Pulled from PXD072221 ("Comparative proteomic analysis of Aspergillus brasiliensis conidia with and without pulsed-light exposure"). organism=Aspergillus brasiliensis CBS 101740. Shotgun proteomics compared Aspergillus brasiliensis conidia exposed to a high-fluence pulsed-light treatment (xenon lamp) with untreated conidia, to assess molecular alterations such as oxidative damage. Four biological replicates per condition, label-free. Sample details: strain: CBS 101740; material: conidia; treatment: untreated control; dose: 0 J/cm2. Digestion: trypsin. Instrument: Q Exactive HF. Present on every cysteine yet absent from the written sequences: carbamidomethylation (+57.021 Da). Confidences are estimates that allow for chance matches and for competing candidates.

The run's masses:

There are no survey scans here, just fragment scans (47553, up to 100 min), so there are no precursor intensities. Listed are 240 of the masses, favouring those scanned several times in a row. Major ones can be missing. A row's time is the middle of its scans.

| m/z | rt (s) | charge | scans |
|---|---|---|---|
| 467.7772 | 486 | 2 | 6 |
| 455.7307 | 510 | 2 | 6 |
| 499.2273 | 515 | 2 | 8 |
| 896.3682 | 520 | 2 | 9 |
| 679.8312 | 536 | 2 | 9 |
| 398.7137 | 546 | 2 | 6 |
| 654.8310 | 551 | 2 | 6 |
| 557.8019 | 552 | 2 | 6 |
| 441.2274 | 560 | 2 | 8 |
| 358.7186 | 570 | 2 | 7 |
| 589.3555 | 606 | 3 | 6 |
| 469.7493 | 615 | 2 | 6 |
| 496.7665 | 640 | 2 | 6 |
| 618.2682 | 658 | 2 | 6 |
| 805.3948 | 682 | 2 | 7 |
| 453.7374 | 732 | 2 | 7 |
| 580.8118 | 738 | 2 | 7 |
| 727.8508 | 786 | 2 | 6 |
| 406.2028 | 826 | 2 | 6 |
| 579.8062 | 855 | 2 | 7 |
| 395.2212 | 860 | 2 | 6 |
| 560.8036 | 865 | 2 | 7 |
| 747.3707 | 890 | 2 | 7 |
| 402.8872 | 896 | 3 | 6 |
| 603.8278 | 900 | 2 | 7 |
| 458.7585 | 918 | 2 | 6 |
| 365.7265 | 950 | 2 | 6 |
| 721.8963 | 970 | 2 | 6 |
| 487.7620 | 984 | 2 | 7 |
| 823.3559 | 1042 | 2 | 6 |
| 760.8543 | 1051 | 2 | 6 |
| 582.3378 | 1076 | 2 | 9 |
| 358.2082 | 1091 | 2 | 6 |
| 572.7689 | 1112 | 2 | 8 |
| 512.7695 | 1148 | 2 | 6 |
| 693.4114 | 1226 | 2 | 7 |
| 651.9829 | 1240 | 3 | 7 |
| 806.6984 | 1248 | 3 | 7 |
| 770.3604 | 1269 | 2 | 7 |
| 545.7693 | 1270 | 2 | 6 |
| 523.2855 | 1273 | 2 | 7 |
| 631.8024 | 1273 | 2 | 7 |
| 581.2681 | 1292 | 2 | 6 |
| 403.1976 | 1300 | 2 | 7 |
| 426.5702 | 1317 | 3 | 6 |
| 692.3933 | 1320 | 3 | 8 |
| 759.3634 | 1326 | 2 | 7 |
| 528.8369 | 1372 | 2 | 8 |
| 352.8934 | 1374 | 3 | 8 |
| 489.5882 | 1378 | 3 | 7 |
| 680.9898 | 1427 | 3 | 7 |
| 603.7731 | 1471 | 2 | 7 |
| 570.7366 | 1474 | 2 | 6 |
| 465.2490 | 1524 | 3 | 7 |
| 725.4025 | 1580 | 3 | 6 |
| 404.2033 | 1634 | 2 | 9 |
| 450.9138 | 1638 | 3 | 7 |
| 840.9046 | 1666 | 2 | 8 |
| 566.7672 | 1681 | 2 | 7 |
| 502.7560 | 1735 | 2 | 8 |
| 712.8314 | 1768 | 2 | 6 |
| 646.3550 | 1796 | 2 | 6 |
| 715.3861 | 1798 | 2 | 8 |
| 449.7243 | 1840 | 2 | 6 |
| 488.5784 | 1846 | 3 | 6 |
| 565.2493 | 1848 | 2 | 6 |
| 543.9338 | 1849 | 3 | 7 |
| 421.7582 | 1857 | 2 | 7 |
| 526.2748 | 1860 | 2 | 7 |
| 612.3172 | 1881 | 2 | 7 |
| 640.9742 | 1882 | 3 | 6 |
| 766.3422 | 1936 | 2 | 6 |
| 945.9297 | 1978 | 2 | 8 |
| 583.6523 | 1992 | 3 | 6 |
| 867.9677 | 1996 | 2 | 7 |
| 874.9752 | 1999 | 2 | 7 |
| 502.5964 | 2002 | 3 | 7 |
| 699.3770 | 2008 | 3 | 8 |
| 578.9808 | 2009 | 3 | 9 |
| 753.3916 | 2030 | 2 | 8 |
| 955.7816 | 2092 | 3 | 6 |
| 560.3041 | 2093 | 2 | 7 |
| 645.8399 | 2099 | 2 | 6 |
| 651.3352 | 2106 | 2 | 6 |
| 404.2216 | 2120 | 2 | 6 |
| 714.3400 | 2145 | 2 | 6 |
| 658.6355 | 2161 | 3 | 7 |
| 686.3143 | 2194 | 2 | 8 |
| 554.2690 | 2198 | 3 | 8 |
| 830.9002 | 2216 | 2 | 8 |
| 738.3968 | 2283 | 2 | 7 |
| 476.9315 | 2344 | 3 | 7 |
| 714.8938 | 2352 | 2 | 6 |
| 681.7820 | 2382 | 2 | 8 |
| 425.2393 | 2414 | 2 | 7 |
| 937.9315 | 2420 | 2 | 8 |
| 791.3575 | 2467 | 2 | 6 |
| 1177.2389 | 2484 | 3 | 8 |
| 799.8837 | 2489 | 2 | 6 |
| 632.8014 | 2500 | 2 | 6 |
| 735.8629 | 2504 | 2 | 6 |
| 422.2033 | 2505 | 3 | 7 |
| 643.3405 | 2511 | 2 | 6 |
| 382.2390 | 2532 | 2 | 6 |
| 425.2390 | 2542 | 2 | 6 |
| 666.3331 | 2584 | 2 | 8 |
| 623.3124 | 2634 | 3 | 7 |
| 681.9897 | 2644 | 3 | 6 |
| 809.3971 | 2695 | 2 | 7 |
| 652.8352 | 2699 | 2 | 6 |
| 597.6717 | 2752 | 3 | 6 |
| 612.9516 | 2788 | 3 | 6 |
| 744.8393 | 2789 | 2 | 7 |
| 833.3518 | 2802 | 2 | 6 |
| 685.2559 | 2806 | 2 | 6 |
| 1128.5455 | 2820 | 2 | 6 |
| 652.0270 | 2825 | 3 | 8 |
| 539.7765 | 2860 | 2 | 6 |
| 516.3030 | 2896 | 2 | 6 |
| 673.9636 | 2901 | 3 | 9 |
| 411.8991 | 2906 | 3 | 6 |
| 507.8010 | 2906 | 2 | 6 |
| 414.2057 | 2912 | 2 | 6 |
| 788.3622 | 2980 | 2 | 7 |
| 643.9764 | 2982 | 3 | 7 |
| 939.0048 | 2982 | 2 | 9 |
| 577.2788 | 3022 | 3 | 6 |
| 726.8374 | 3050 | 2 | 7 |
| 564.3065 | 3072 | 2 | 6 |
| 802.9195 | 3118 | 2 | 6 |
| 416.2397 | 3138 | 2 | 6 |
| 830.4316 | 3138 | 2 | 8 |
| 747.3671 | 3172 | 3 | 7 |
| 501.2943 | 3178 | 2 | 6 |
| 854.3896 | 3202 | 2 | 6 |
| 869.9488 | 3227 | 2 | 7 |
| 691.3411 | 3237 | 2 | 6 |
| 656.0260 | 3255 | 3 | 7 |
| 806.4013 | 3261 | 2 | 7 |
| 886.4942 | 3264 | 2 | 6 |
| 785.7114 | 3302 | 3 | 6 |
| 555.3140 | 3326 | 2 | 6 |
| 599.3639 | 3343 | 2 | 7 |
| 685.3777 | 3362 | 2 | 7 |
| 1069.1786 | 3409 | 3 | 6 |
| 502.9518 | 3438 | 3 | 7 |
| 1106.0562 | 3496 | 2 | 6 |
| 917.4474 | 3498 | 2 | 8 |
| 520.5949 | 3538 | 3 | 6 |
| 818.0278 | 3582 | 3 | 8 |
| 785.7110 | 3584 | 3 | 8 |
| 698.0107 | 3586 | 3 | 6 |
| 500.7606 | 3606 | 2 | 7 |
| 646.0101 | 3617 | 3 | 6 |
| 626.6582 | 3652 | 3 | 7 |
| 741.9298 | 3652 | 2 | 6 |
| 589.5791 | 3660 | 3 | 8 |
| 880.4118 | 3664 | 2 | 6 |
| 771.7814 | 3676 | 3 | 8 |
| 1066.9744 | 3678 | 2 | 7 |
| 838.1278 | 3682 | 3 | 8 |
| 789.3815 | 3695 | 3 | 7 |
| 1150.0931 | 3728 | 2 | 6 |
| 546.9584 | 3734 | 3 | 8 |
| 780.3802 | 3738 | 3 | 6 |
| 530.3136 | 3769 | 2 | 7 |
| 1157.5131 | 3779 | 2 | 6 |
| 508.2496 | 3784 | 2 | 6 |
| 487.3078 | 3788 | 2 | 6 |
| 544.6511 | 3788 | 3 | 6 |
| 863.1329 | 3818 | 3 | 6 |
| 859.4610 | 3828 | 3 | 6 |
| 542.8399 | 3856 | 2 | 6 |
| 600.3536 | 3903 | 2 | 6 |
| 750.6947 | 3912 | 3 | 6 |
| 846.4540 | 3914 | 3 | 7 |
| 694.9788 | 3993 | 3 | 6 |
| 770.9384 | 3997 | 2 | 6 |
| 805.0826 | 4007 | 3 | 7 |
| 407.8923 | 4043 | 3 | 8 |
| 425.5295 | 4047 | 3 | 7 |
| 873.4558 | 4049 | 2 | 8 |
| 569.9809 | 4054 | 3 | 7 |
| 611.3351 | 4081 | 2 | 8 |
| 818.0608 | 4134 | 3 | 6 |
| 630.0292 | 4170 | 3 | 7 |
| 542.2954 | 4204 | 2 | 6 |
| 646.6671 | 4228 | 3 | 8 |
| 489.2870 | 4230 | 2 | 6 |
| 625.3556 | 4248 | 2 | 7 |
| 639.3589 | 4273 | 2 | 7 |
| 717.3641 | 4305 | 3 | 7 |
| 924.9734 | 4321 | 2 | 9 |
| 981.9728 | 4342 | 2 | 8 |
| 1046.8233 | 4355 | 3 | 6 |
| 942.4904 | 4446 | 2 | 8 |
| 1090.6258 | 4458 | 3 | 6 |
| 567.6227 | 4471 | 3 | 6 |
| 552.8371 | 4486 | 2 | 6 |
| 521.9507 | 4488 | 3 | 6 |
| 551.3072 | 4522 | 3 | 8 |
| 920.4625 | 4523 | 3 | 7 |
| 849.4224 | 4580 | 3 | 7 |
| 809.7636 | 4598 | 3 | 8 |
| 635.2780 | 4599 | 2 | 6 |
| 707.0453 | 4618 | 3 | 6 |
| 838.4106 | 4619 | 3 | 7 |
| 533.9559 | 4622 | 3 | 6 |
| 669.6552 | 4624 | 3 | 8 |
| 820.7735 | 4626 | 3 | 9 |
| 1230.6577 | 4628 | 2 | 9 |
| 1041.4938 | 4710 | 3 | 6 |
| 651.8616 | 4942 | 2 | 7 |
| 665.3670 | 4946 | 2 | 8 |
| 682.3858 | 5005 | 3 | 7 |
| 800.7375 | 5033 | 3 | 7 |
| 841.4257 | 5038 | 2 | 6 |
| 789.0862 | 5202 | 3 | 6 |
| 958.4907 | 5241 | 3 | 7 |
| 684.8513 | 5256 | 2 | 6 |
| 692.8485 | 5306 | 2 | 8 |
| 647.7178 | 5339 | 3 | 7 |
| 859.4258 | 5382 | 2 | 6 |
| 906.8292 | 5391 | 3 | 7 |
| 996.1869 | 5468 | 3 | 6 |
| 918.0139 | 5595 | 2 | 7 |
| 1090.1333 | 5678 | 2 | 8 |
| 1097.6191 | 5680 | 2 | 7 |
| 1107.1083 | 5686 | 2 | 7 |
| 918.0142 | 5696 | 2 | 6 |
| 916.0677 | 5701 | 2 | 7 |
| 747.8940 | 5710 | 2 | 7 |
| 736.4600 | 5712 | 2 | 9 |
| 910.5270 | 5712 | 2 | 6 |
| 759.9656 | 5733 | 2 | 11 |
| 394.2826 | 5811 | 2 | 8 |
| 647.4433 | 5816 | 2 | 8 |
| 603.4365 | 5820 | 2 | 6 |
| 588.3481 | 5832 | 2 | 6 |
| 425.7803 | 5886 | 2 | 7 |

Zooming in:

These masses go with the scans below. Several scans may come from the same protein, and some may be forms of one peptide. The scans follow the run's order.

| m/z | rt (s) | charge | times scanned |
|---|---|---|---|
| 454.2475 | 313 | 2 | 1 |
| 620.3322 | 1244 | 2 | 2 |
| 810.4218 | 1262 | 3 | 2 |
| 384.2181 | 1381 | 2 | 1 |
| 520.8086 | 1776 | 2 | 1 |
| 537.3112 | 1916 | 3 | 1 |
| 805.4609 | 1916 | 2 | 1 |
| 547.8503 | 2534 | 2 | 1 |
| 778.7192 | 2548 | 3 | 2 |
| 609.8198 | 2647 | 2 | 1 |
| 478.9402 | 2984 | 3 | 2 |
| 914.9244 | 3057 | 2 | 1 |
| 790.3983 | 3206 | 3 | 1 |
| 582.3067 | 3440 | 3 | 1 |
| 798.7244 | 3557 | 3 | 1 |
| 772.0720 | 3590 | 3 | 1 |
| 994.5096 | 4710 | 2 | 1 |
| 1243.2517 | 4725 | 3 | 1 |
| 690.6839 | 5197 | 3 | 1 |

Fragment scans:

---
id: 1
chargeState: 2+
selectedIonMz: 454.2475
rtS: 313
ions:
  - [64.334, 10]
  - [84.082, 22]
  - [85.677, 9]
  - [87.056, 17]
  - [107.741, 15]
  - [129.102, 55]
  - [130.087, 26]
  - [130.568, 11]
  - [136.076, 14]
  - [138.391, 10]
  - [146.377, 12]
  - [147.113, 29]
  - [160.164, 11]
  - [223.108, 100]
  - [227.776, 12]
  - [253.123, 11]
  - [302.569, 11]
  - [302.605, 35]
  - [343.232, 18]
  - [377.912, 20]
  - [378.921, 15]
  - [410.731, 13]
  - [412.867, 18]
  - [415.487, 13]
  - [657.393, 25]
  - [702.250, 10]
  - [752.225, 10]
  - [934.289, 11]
Fragment ions: 147.113 y1, 343.232 y3, 657.393 y6, 410.731 y7^2, 129.102 y1-H2O, 130.087 y1-NH3, 223.108 a2, 84.082 imm(K-NH3), 136.076 imm(Y)
Suggested sequence: SYDKAPVK [good]
From: Eukaryotic translation initiation factor 3 subunit D (ASPBRDRAFT_198517, A0A1L9UB42)

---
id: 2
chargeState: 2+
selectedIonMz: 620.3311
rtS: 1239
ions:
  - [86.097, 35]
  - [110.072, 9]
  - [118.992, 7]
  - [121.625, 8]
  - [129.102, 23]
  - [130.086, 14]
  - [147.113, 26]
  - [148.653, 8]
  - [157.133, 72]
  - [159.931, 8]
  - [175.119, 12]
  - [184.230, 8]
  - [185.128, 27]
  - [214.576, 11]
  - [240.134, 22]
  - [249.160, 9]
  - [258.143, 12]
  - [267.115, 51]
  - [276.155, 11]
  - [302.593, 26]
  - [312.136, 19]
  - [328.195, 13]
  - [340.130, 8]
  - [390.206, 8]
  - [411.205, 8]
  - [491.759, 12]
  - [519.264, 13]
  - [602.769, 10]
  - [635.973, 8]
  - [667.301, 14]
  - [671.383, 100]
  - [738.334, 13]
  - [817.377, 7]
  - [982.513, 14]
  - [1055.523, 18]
Fragment ions: 147.113 y1, 276.155 y2, 1055.523 y9, 185.128 b2, 667.301 b6, 738.334 b7, 129.102 y1-H2O, 130.086 y1-NH3, 258.143 y2-H2O, 519.264 y9-H2O^2, 157.133 a2, 86.097 imm(L/I), 110.072 imm(H)
Suggested sequence: AIESHEALLEK [firm]
From: PCI domain-containing protein (ASPBRDRAFT_190948, A0A1L9V1I8)

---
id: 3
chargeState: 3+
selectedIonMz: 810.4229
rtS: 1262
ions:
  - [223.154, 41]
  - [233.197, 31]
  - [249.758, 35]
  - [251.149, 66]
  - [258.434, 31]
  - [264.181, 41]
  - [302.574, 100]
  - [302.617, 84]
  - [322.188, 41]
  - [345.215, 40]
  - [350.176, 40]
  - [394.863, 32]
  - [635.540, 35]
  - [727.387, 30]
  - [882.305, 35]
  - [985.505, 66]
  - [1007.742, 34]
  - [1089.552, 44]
Fragment ions: 345.215 y3, 985.505 y19^2, 1089.552 y21^2, 251.149 b2, 322.188 b3, 223.154 a2
Suggested sequence: HLAHPVEGILNHSGEGVAQHPTK at M+1 [tentative]
From: PCI domain-containing protein (ASPBRDRAFT_190948, A0A1L9V1I8), if the peptide is right

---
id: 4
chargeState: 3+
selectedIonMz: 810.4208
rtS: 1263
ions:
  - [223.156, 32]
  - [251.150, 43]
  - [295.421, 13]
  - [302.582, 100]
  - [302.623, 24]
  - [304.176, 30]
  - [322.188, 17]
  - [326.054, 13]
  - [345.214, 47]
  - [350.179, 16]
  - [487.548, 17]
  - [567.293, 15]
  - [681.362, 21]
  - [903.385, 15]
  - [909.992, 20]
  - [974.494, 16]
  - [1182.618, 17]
Fragment ions: 345.214 y3, 681.362 y6, 251.150 b2, 322.188 b3, 304.176 b3-H2O, 223.156 a2
Suggested sequence: HLAHPVEGILNHSGEGVAQHPTK at M+1 [tentative]; alternatively HLAHPVEGILN(deam)HSGEGVAQHPTK [speculative]
Deamidation and a 13C precursor both add about 1 Da.
From: PCI domain-containing protein (ASPBRDRAFT_190948, A0A1L9V1I8), if the peptide is right

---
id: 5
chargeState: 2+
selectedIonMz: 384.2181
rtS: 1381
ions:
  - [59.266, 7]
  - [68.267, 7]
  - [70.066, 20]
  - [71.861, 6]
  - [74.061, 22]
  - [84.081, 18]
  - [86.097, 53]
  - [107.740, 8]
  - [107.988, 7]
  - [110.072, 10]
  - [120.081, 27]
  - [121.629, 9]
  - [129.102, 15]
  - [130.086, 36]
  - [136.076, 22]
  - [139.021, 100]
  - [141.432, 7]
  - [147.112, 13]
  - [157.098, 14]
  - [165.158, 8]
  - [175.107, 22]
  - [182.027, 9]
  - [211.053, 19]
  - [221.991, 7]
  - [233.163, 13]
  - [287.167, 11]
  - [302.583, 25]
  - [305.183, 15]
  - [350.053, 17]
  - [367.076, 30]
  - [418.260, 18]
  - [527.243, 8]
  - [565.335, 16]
Fragment ions: 147.112 y1, 305.183 y3, 418.260 y4, 565.335 y5, 129.102 y1-H2O, 130.086 y1-NH3, 287.167 y3-H2O, 74.061 a1, 175.107 a2, 84.081 imm(K-NH3), 86.097 imm(L/I), 120.081 imm(F)
Suggested sequence: TTFLGTK [good]
From: PCI domain-containing protein (ASPBRDRAFT_190948, A0A1L9V1I8)

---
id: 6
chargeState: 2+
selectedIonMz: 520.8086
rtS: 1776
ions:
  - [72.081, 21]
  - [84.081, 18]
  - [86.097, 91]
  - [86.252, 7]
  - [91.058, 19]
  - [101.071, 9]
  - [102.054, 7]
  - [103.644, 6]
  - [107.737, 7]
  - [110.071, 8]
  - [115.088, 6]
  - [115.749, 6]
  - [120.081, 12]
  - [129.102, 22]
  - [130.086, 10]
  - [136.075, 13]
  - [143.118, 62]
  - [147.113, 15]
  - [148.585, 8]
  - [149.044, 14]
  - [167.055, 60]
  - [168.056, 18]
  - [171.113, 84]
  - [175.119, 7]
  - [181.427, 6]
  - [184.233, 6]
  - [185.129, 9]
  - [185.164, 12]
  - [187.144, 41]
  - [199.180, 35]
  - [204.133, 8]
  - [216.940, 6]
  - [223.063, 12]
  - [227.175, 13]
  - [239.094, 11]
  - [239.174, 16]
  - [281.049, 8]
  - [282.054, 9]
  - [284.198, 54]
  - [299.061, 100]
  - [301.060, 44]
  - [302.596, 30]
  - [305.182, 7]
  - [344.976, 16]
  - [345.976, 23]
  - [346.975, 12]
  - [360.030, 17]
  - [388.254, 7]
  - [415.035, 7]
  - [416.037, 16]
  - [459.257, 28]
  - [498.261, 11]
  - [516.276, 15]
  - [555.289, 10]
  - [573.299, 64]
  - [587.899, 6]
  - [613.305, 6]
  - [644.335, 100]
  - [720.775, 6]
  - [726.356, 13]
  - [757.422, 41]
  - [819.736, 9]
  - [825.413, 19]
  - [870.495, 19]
Fragment ions: 147.113 y1, 204.133 y2, 305.182 y3, 459.257 y5, 516.276 y6, 573.299 y7, 644.335 y8, 757.422 y9, 870.495 y10, 171.113 b2, 284.198 b3, 129.102 y1-H2O, 130.086 y1-NH3, 498.261 y6-H2O, 555.289 y7-H2O, 143.118 a2, 185.129 int(LA), 199.180 int(LL-CO), 227.175 int(LL), 72.081 imm(V), 84.081 imm(K-NH3), 86.097 imm(L/I)
Suggested sequence: AVLLAGGPGTGK [firm]
From: RuvB-like helicase (ASPBRDRAFT_30720, A0A1L9UH03)

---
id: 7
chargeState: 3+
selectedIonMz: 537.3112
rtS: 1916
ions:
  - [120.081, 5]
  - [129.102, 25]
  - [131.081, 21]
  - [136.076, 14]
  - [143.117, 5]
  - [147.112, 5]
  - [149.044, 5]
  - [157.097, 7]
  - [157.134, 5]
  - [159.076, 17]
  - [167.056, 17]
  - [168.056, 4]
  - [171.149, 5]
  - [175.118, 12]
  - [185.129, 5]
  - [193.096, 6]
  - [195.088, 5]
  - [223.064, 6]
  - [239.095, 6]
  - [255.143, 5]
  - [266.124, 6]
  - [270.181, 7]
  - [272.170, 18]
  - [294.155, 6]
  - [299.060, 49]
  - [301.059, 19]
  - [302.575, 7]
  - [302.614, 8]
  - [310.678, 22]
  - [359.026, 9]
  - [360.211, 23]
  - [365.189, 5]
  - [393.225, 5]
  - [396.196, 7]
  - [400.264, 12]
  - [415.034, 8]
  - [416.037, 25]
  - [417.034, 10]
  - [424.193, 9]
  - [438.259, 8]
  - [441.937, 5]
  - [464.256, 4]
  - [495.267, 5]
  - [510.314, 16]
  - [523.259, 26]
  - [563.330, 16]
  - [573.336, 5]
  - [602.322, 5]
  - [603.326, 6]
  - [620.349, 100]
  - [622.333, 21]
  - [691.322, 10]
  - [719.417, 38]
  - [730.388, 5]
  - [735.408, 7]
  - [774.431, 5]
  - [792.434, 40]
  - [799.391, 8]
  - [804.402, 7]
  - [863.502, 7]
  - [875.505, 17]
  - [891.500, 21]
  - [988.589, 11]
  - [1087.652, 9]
Fragment ions: 175.118 y1, 272.170 y2, 400.264 y3, 563.330 y4, 620.349 y5, 310.678 y5^2, 719.417 y6, 360.211 y6^2, 875.505 y8, 438.259 y8^2, 988.589 y9, 1087.652 y10, 159.076 b2, 424.193 b5, 523.259 b6, 622.333 b7, 735.408 b8, 792.434 b9, 891.500 b10, 255.143 y2-NH3, 603.326 y5-NH3, 774.431 b9-H2O, 131.081 a2, 396.196 a5, 495.267 a6, 863.502 a10, 129.102 int(GV-CO), 157.097 int(GV), 195.088 int(GH), 266.124 int(AGH), 270.181 int(VLG), 294.155 int(GHV), 365.189 int(AGHV), 393.225 int(GHVV), 136.076 imm(Y)
Suggested sequence: SAAGHVVLGVVGYKPR [firm]
From: Eukaryotic translation initiation factor 3 subunit D (ASPBRDRAFT_198517, A0A1L9UB42)

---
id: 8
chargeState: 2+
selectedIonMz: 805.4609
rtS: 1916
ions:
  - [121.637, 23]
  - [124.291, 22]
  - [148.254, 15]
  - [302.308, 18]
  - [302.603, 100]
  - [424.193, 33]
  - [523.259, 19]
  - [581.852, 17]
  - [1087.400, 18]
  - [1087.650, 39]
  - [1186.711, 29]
Same neutral mass as scan 7, in a different charge state and at about the same time. The peaks in common include that scan's b5, b6 and y10.
Fragment ions: 1087.650 y10, 1186.711 y11, 424.193 b5, 523.259 b6
Suggested sequence: SAAGHVVLGVVGYKPR [tentative]
From: Eukaryotic translation initiation factor 3 subunit D (ASPBRDRAFT_198517, A0A1L9UB42), if the peptide is right

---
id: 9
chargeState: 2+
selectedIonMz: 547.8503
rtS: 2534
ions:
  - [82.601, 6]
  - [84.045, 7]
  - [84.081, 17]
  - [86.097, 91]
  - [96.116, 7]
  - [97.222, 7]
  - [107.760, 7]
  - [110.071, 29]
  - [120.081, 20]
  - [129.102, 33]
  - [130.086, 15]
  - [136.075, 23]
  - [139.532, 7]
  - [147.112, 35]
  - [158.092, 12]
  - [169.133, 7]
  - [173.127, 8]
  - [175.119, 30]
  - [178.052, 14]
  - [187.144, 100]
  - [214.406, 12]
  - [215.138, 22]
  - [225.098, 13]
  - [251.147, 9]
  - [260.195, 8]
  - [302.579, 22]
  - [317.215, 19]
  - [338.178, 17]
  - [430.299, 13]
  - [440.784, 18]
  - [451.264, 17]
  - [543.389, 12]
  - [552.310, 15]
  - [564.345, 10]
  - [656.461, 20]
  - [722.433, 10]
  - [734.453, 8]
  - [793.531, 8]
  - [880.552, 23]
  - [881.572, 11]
Fragment ions: 147.112 y1, 260.195 y2, 317.215 y3, 430.299 y4, 543.389 y5, 656.461 y6, 793.531 y7, 880.552 y8, 440.784 y8^2, 215.138 b2, 552.310 b5, 129.102 y1-H2O, 130.086 y1-NH3, 187.144 a2, 225.098 int(SH), 251.147 int(HL), 338.178 int(ISH), 451.264 int(ISHL), 84.081 imm(K-NH3), 86.097 imm(L/I), 110.071 imm(H)
Suggested sequence: TISHLIIGLK [firm]
From: RuvB-like helicase (ASPBRDRAFT_30720, A0A1L9UH03)

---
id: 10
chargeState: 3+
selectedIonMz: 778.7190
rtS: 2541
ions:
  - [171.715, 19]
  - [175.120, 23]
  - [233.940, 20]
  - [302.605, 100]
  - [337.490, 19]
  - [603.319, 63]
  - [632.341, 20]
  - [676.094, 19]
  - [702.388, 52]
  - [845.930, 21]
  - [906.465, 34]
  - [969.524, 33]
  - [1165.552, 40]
Fragment ions: 175.120 y1, 603.319 y6, 702.388 y7, 906.465 y9, 1165.552 y12, 969.524 b10
Suggested sequence: GLGLRQDGTAEASGDGFVGQATAR [good]
From: RuvB-like helicase (ASPBRDRAFT_30720, A0A1L9UH03)

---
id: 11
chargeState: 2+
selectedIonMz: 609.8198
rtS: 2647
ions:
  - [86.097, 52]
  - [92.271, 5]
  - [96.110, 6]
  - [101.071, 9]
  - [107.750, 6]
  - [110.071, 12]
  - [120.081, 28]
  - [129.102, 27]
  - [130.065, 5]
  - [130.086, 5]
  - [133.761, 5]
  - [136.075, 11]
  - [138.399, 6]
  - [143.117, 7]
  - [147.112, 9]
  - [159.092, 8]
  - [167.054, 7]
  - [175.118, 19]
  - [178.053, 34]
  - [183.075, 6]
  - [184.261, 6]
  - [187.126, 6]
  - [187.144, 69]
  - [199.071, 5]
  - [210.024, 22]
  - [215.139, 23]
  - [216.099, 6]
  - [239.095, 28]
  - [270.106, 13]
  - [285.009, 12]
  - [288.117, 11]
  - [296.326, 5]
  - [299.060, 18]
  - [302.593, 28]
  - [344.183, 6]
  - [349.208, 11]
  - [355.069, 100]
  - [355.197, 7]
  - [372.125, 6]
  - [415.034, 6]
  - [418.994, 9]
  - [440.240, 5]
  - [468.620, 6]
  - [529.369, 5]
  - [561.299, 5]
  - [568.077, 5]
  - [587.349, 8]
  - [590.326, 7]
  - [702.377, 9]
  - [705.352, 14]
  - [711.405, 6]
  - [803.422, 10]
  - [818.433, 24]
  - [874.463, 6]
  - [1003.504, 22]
Fragment ions: 175.118 y1, 590.326 y5, 705.352 y6, 818.433 y7, 288.117 b3, 199.071 b2-H2O, 270.106 b3-H2O, 86.097 imm(L/I)
Suggested sequence: ESAIIDNITSR [good]
From: Nuclear pore complex protein An-Nup82 (ASPBRDRAFT_47943, A0A1L9U768)

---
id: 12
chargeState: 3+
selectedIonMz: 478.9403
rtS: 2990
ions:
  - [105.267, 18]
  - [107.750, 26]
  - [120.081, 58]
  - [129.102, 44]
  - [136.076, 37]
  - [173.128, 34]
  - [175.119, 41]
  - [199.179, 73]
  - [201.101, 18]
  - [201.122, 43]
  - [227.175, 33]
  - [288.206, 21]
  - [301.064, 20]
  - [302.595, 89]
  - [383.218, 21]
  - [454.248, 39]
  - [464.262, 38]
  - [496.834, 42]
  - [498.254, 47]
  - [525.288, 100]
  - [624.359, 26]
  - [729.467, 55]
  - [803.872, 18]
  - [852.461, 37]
Fragment ions: 175.119 y1, 383.218 y3, 454.248 y4, 525.288 y5, 624.359 y6, 852.461 y8, 201.122 b2, 173.128 a2, 498.254 int(PATLD)
Suggested sequence: LSPATLDLVAAAHR [firm]
From: Nuclear pore complex protein An-Nup82 (ASPBRDRAFT_47943, A0A1L9U768)

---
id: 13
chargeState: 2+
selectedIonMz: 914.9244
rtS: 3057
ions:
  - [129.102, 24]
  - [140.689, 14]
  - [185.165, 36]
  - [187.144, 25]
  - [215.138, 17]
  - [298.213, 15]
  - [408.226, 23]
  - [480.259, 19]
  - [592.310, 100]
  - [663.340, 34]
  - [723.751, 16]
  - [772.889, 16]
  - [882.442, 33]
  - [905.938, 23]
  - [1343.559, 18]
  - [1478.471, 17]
Fragment ions: 408.226 y4, 592.310 y6, 663.340 y7, 129.102 y1-H2O, 185.165 a2
Suggested sequence: LVDGTSSDQDFAPSGFGK at M+1 [tentative]
From: Nuclear pore complex protein An-Nup82 (ASPBRDRAFT_47943, A0A1L9U768), if the peptide is right

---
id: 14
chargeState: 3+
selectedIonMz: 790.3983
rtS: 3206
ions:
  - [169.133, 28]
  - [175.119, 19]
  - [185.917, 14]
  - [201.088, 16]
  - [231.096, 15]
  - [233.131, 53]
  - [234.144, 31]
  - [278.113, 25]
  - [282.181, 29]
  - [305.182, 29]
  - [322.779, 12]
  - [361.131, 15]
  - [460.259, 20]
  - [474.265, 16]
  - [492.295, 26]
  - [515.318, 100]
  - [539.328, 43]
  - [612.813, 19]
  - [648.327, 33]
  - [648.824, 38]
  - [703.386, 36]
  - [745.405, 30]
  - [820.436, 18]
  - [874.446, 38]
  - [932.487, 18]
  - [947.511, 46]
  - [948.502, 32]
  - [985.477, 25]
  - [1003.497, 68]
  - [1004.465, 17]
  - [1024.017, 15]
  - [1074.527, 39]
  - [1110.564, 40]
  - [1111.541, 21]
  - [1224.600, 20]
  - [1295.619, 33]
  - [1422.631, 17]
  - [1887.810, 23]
Fragment ions: 234.144 y2, 305.182 y3, 515.318 y5, 745.405 y7, 874.446 y8, 1003.497 y9, 1074.527 y10, 492.295 b5, 703.386 b7, 947.511 b9, 474.265 b9^2, 1110.564 b10, 1224.600 b11, 612.813 b11^2, 648.327 b12^2, 985.477 y9-H2O, 1024.017 b19-H2O^2, 201.088 int(AE), 231.096 int(ET), 278.113 int(YN), 282.181 int(PLA), 648.824 b12^2 iso1
Suggested sequence: VALAHPNPFYNAAEETEPLASK [firm]
From: Eukaryotic translation initiation factor 3 subunit D (ASPBRDRAFT_198517, A0A1L9UB42)

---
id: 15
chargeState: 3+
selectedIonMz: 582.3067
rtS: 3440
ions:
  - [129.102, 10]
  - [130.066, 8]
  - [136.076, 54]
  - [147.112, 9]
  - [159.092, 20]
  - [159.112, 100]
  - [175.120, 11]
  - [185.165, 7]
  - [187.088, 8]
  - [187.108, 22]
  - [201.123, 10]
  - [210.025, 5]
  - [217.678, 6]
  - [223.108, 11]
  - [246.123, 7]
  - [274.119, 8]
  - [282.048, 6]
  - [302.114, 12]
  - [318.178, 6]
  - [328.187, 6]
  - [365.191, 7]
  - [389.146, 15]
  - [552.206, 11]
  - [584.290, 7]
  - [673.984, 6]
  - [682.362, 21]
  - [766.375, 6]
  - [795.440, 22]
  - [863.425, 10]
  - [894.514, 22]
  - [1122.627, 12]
Fragment ions: 147.112 y1, 318.178 y3, 682.362 y6, 795.440 y7, 894.514 y8, 1122.627 y10, 187.108 b2, 129.102 y1-H2O, 159.112 a2, 246.123 int(SW-CO), 274.119 int(SW), 302.114 int(WD), 328.187 int(DIV), 365.191 int(VHQ), 389.146 int(SWD), 552.206 int(YSWD), 136.076 imm(Y), 159.092 imm(W)
Suggested sequence: SVYSWDIVIVHQGNK [firm]
From: Eukaryotic translation initiation factor 3 subunit D (ASPBRDRAFT_198517, A0A1L9UB42)

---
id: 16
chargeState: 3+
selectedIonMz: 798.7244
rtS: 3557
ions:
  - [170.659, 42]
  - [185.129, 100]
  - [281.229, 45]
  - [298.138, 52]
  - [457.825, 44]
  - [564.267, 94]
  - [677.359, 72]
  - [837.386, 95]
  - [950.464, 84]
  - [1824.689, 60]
Fragment ions: 564.267 y6, 677.359 y7, 837.386 y8, 950.464 y9, 185.129 b2
Suggested sequence: ALEESGDDRLSATVICLSTGSGR [tentative]
From: Nuclear pore complex protein An-Nup82 (ASPBRDRAFT_47943, A0A1L9U768), if the peptide is right

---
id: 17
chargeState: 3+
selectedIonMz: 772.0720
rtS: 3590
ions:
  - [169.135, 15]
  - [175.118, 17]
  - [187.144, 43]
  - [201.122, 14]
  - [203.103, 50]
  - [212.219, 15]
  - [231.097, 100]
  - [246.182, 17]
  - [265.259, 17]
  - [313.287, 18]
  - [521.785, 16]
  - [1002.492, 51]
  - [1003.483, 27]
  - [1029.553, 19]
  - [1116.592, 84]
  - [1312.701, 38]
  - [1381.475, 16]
Fragment ions: 246.182 y2, 1029.553 y9, 1116.592 y10, 1312.701 y12, 231.097 b2, 1002.492 b9, 203.103 a2
Suggested sequence: TEVDAIMKNPVSGEDQQLLVK [good]
From: Eukaryotic translation initiation factor 3 subunit D (ASPBRDRAFT_198517, A0A1L9UB42)

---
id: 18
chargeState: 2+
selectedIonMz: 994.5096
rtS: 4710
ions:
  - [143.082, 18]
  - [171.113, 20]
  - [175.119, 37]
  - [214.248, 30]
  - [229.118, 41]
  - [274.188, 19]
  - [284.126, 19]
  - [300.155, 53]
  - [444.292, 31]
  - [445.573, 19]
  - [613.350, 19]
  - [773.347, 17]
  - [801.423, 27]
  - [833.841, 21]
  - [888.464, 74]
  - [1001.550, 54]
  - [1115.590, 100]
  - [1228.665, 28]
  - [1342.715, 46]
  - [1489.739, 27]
Fragment ions: 175.119 y1, 274.188 y2, 444.292 y4, 801.423 y7, 888.464 y8, 1001.550 y9, 1115.590 y10, 1228.665 y11, 1342.715 y12, 1489.739 y13, 229.118 b2, 300.155 b3, 613.350 y5-NH3, 143.082 int(AA), 171.113 int(GI)
Suggested sequence: DLAAQM(ox)NLNLSNGWGIVR [firm]
From: Eukaryotic translation initiation factor 3 subunit D (ASPBRDRAFT_198517, A0A1L9UB42)

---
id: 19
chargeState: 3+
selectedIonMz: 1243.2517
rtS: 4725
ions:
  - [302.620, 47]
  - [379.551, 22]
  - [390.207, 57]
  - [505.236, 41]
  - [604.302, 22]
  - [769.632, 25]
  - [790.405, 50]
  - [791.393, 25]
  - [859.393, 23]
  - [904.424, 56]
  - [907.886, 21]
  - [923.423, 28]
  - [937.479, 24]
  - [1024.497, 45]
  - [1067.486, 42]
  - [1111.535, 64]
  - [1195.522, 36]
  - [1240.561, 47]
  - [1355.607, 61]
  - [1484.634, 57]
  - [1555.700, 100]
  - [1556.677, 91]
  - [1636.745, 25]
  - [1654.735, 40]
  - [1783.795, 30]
Fragment ions: 390.207 y3, 505.236 y4, 604.302 y5, 790.405 y7, 937.479 y8, 1024.497 y9, 1111.535 y10, 1240.561 y11, 1355.607 y12, 1484.634 y13, 1555.700 y14, 1654.735 y15, 904.424 b7, 1067.486 b8, 1636.745 y15-H2O
Suggested sequence: NYRDQQVYGAGSSSLFAVQVAEDESSFSVVDNTR at M+2 [good]
From: Eukaryotic translation initiation factor 3 subunit D (ASPBRDRAFT_198517, A0A1L9UB42)

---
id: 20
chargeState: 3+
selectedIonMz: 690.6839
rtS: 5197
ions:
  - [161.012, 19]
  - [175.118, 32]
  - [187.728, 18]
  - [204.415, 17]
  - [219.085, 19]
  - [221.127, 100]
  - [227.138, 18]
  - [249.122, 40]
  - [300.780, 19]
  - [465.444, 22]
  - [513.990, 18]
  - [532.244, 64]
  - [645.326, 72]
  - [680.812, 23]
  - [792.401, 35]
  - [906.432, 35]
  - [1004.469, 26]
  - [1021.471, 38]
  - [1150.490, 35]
Fragment ions: 175.118 y1, 532.244 y4, 645.326 y5, 792.401 y6, 906.432 y7, 1021.471 y8, 1150.490 y9, 249.122 b2, 221.127 a2
Suggested sequence: TFFVALAAVEDNFLNQDR [good]
From: PCI domain-containing protein (ASPBRDRAFT_190948, A0A1L9V1I8)

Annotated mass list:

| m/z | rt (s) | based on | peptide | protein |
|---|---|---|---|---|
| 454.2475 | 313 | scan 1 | SYDKAPVK | Eukaryotic translation initiation factor 3 subunit D (A0A1L9UB42) |
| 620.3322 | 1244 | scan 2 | AIESHEALLEK | PCI domain-containing protein (A0A1L9V1I8) |
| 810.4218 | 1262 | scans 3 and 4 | HLAHPVEGILNHSGEGVAQHPTK at M+1 (only a guess) | PCI domain-containing protein (A0A1L9V1I8), if the peptide is right |
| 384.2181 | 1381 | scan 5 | TTFLGTK | PCI domain-containing protein (A0A1L9V1I8) |
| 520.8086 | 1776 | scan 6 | AVLLAGGPGTGK | RuvB-like helicase (A0A1L9UH03) |
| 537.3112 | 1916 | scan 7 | SAAGHVVLGVVGYKPR | Eukaryotic translation initiation factor 3 subunit D (A0A1L9UB42) |
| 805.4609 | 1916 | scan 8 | SAAGHVVLGVVGYKPR (uncertain) | Eukaryotic translation initiation factor 3 subunit D (A0A1L9UB42), if the peptide is right |
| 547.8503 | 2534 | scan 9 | TISHLIIGLK | RuvB-like helicase (A0A1L9UH03) |
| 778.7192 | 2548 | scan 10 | GLGLRQDGTAEASGDGFVGQATAR | RuvB-like helicase (A0A1L9UH03) |
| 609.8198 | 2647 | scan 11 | ESAIIDNITSR | Nuclear pore complex protein An-Nup82 (A0A1L9U768) |
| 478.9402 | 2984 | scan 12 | LSPATLDLVAAAHR | Nuclear pore complex protein An-Nup82 (A0A1L9U768) |
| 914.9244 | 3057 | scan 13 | LVDGTSSDQDFAPSGFGK at M+1 (uncertain) | Nuclear pore complex protein An-Nup82 (A0A1L9U768), if the peptide is right |
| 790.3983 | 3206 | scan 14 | VALAHPNPFYNAAEETEPLASK | Eukaryotic translation initiation factor 3 subunit D (A0A1L9UB42) |
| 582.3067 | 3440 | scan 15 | SVYSWDIVIVHQGNK | Eukaryotic translation initiation factor 3 subunit D (A0A1L9UB42) |
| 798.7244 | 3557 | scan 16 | ALEESGDDRLSATVICLSTGSGR (uncertain) | Nuclear pore complex protein An-Nup82 (A0A1L9U768), if the peptide is right |
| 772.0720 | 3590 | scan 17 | TEVDAIMKNPVSGEDQQLLVK | Eukaryotic translation initiation factor 3 subunit D (A0A1L9UB42) |
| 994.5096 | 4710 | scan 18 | DLAAQM(ox)NLNLSNGWGIVR | Eukaryotic translation initiation factor 3 subunit D (A0A1L9UB42) |
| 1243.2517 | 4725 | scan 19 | NYRDQQVYGAGSSSLFAVQVAEDESSFSVVDNTR at M+2 | Eukaryotic translation initiation factor 3 subunit D (A0A1L9UB42) |
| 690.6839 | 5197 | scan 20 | TFFVALAAVEDNFLNQDR | PCI domain-containing protein (A0A1L9V1I8) |

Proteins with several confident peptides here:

- Scans 1, 7, 14, 15, 17, 18 and 19: 7 peptides of Eukaryotic translation initiation factor 3 subunit D (ASPBRDRAFT_198517, A0A1L9UB42). These scans cover residues 67-100, 221-228, 279-293, 360-381, 405-425 and 493-526 of its 591 residues. Scan 8 may belong here too.
- Scans 2, 5 and 20: 3 peptides of PCI domain-containing protein (ASPBRDRAFT_190948, A0A1L9V1I8). These scans cover residues 152-169 and 362-379 of its 488 residues. Scans 3 and 4 may belong here too.
- Scans 6, 9 and 10: 3 peptides of RuvB-like helicase (ASPBRDRAFT_30720, A0A1L9UH03). These scans cover residues 24-47, 66-77 and 154-163 of its 458 residues.
- Scans 11 and 12: 2 peptides of Nuclear pore complex protein An-Nup82 (ASPBRDRAFT_47943, A0A1L9U768). These scans cover residues 654-667 and 856-866 of its 874 residues. Scans 13 and 16 may belong here too.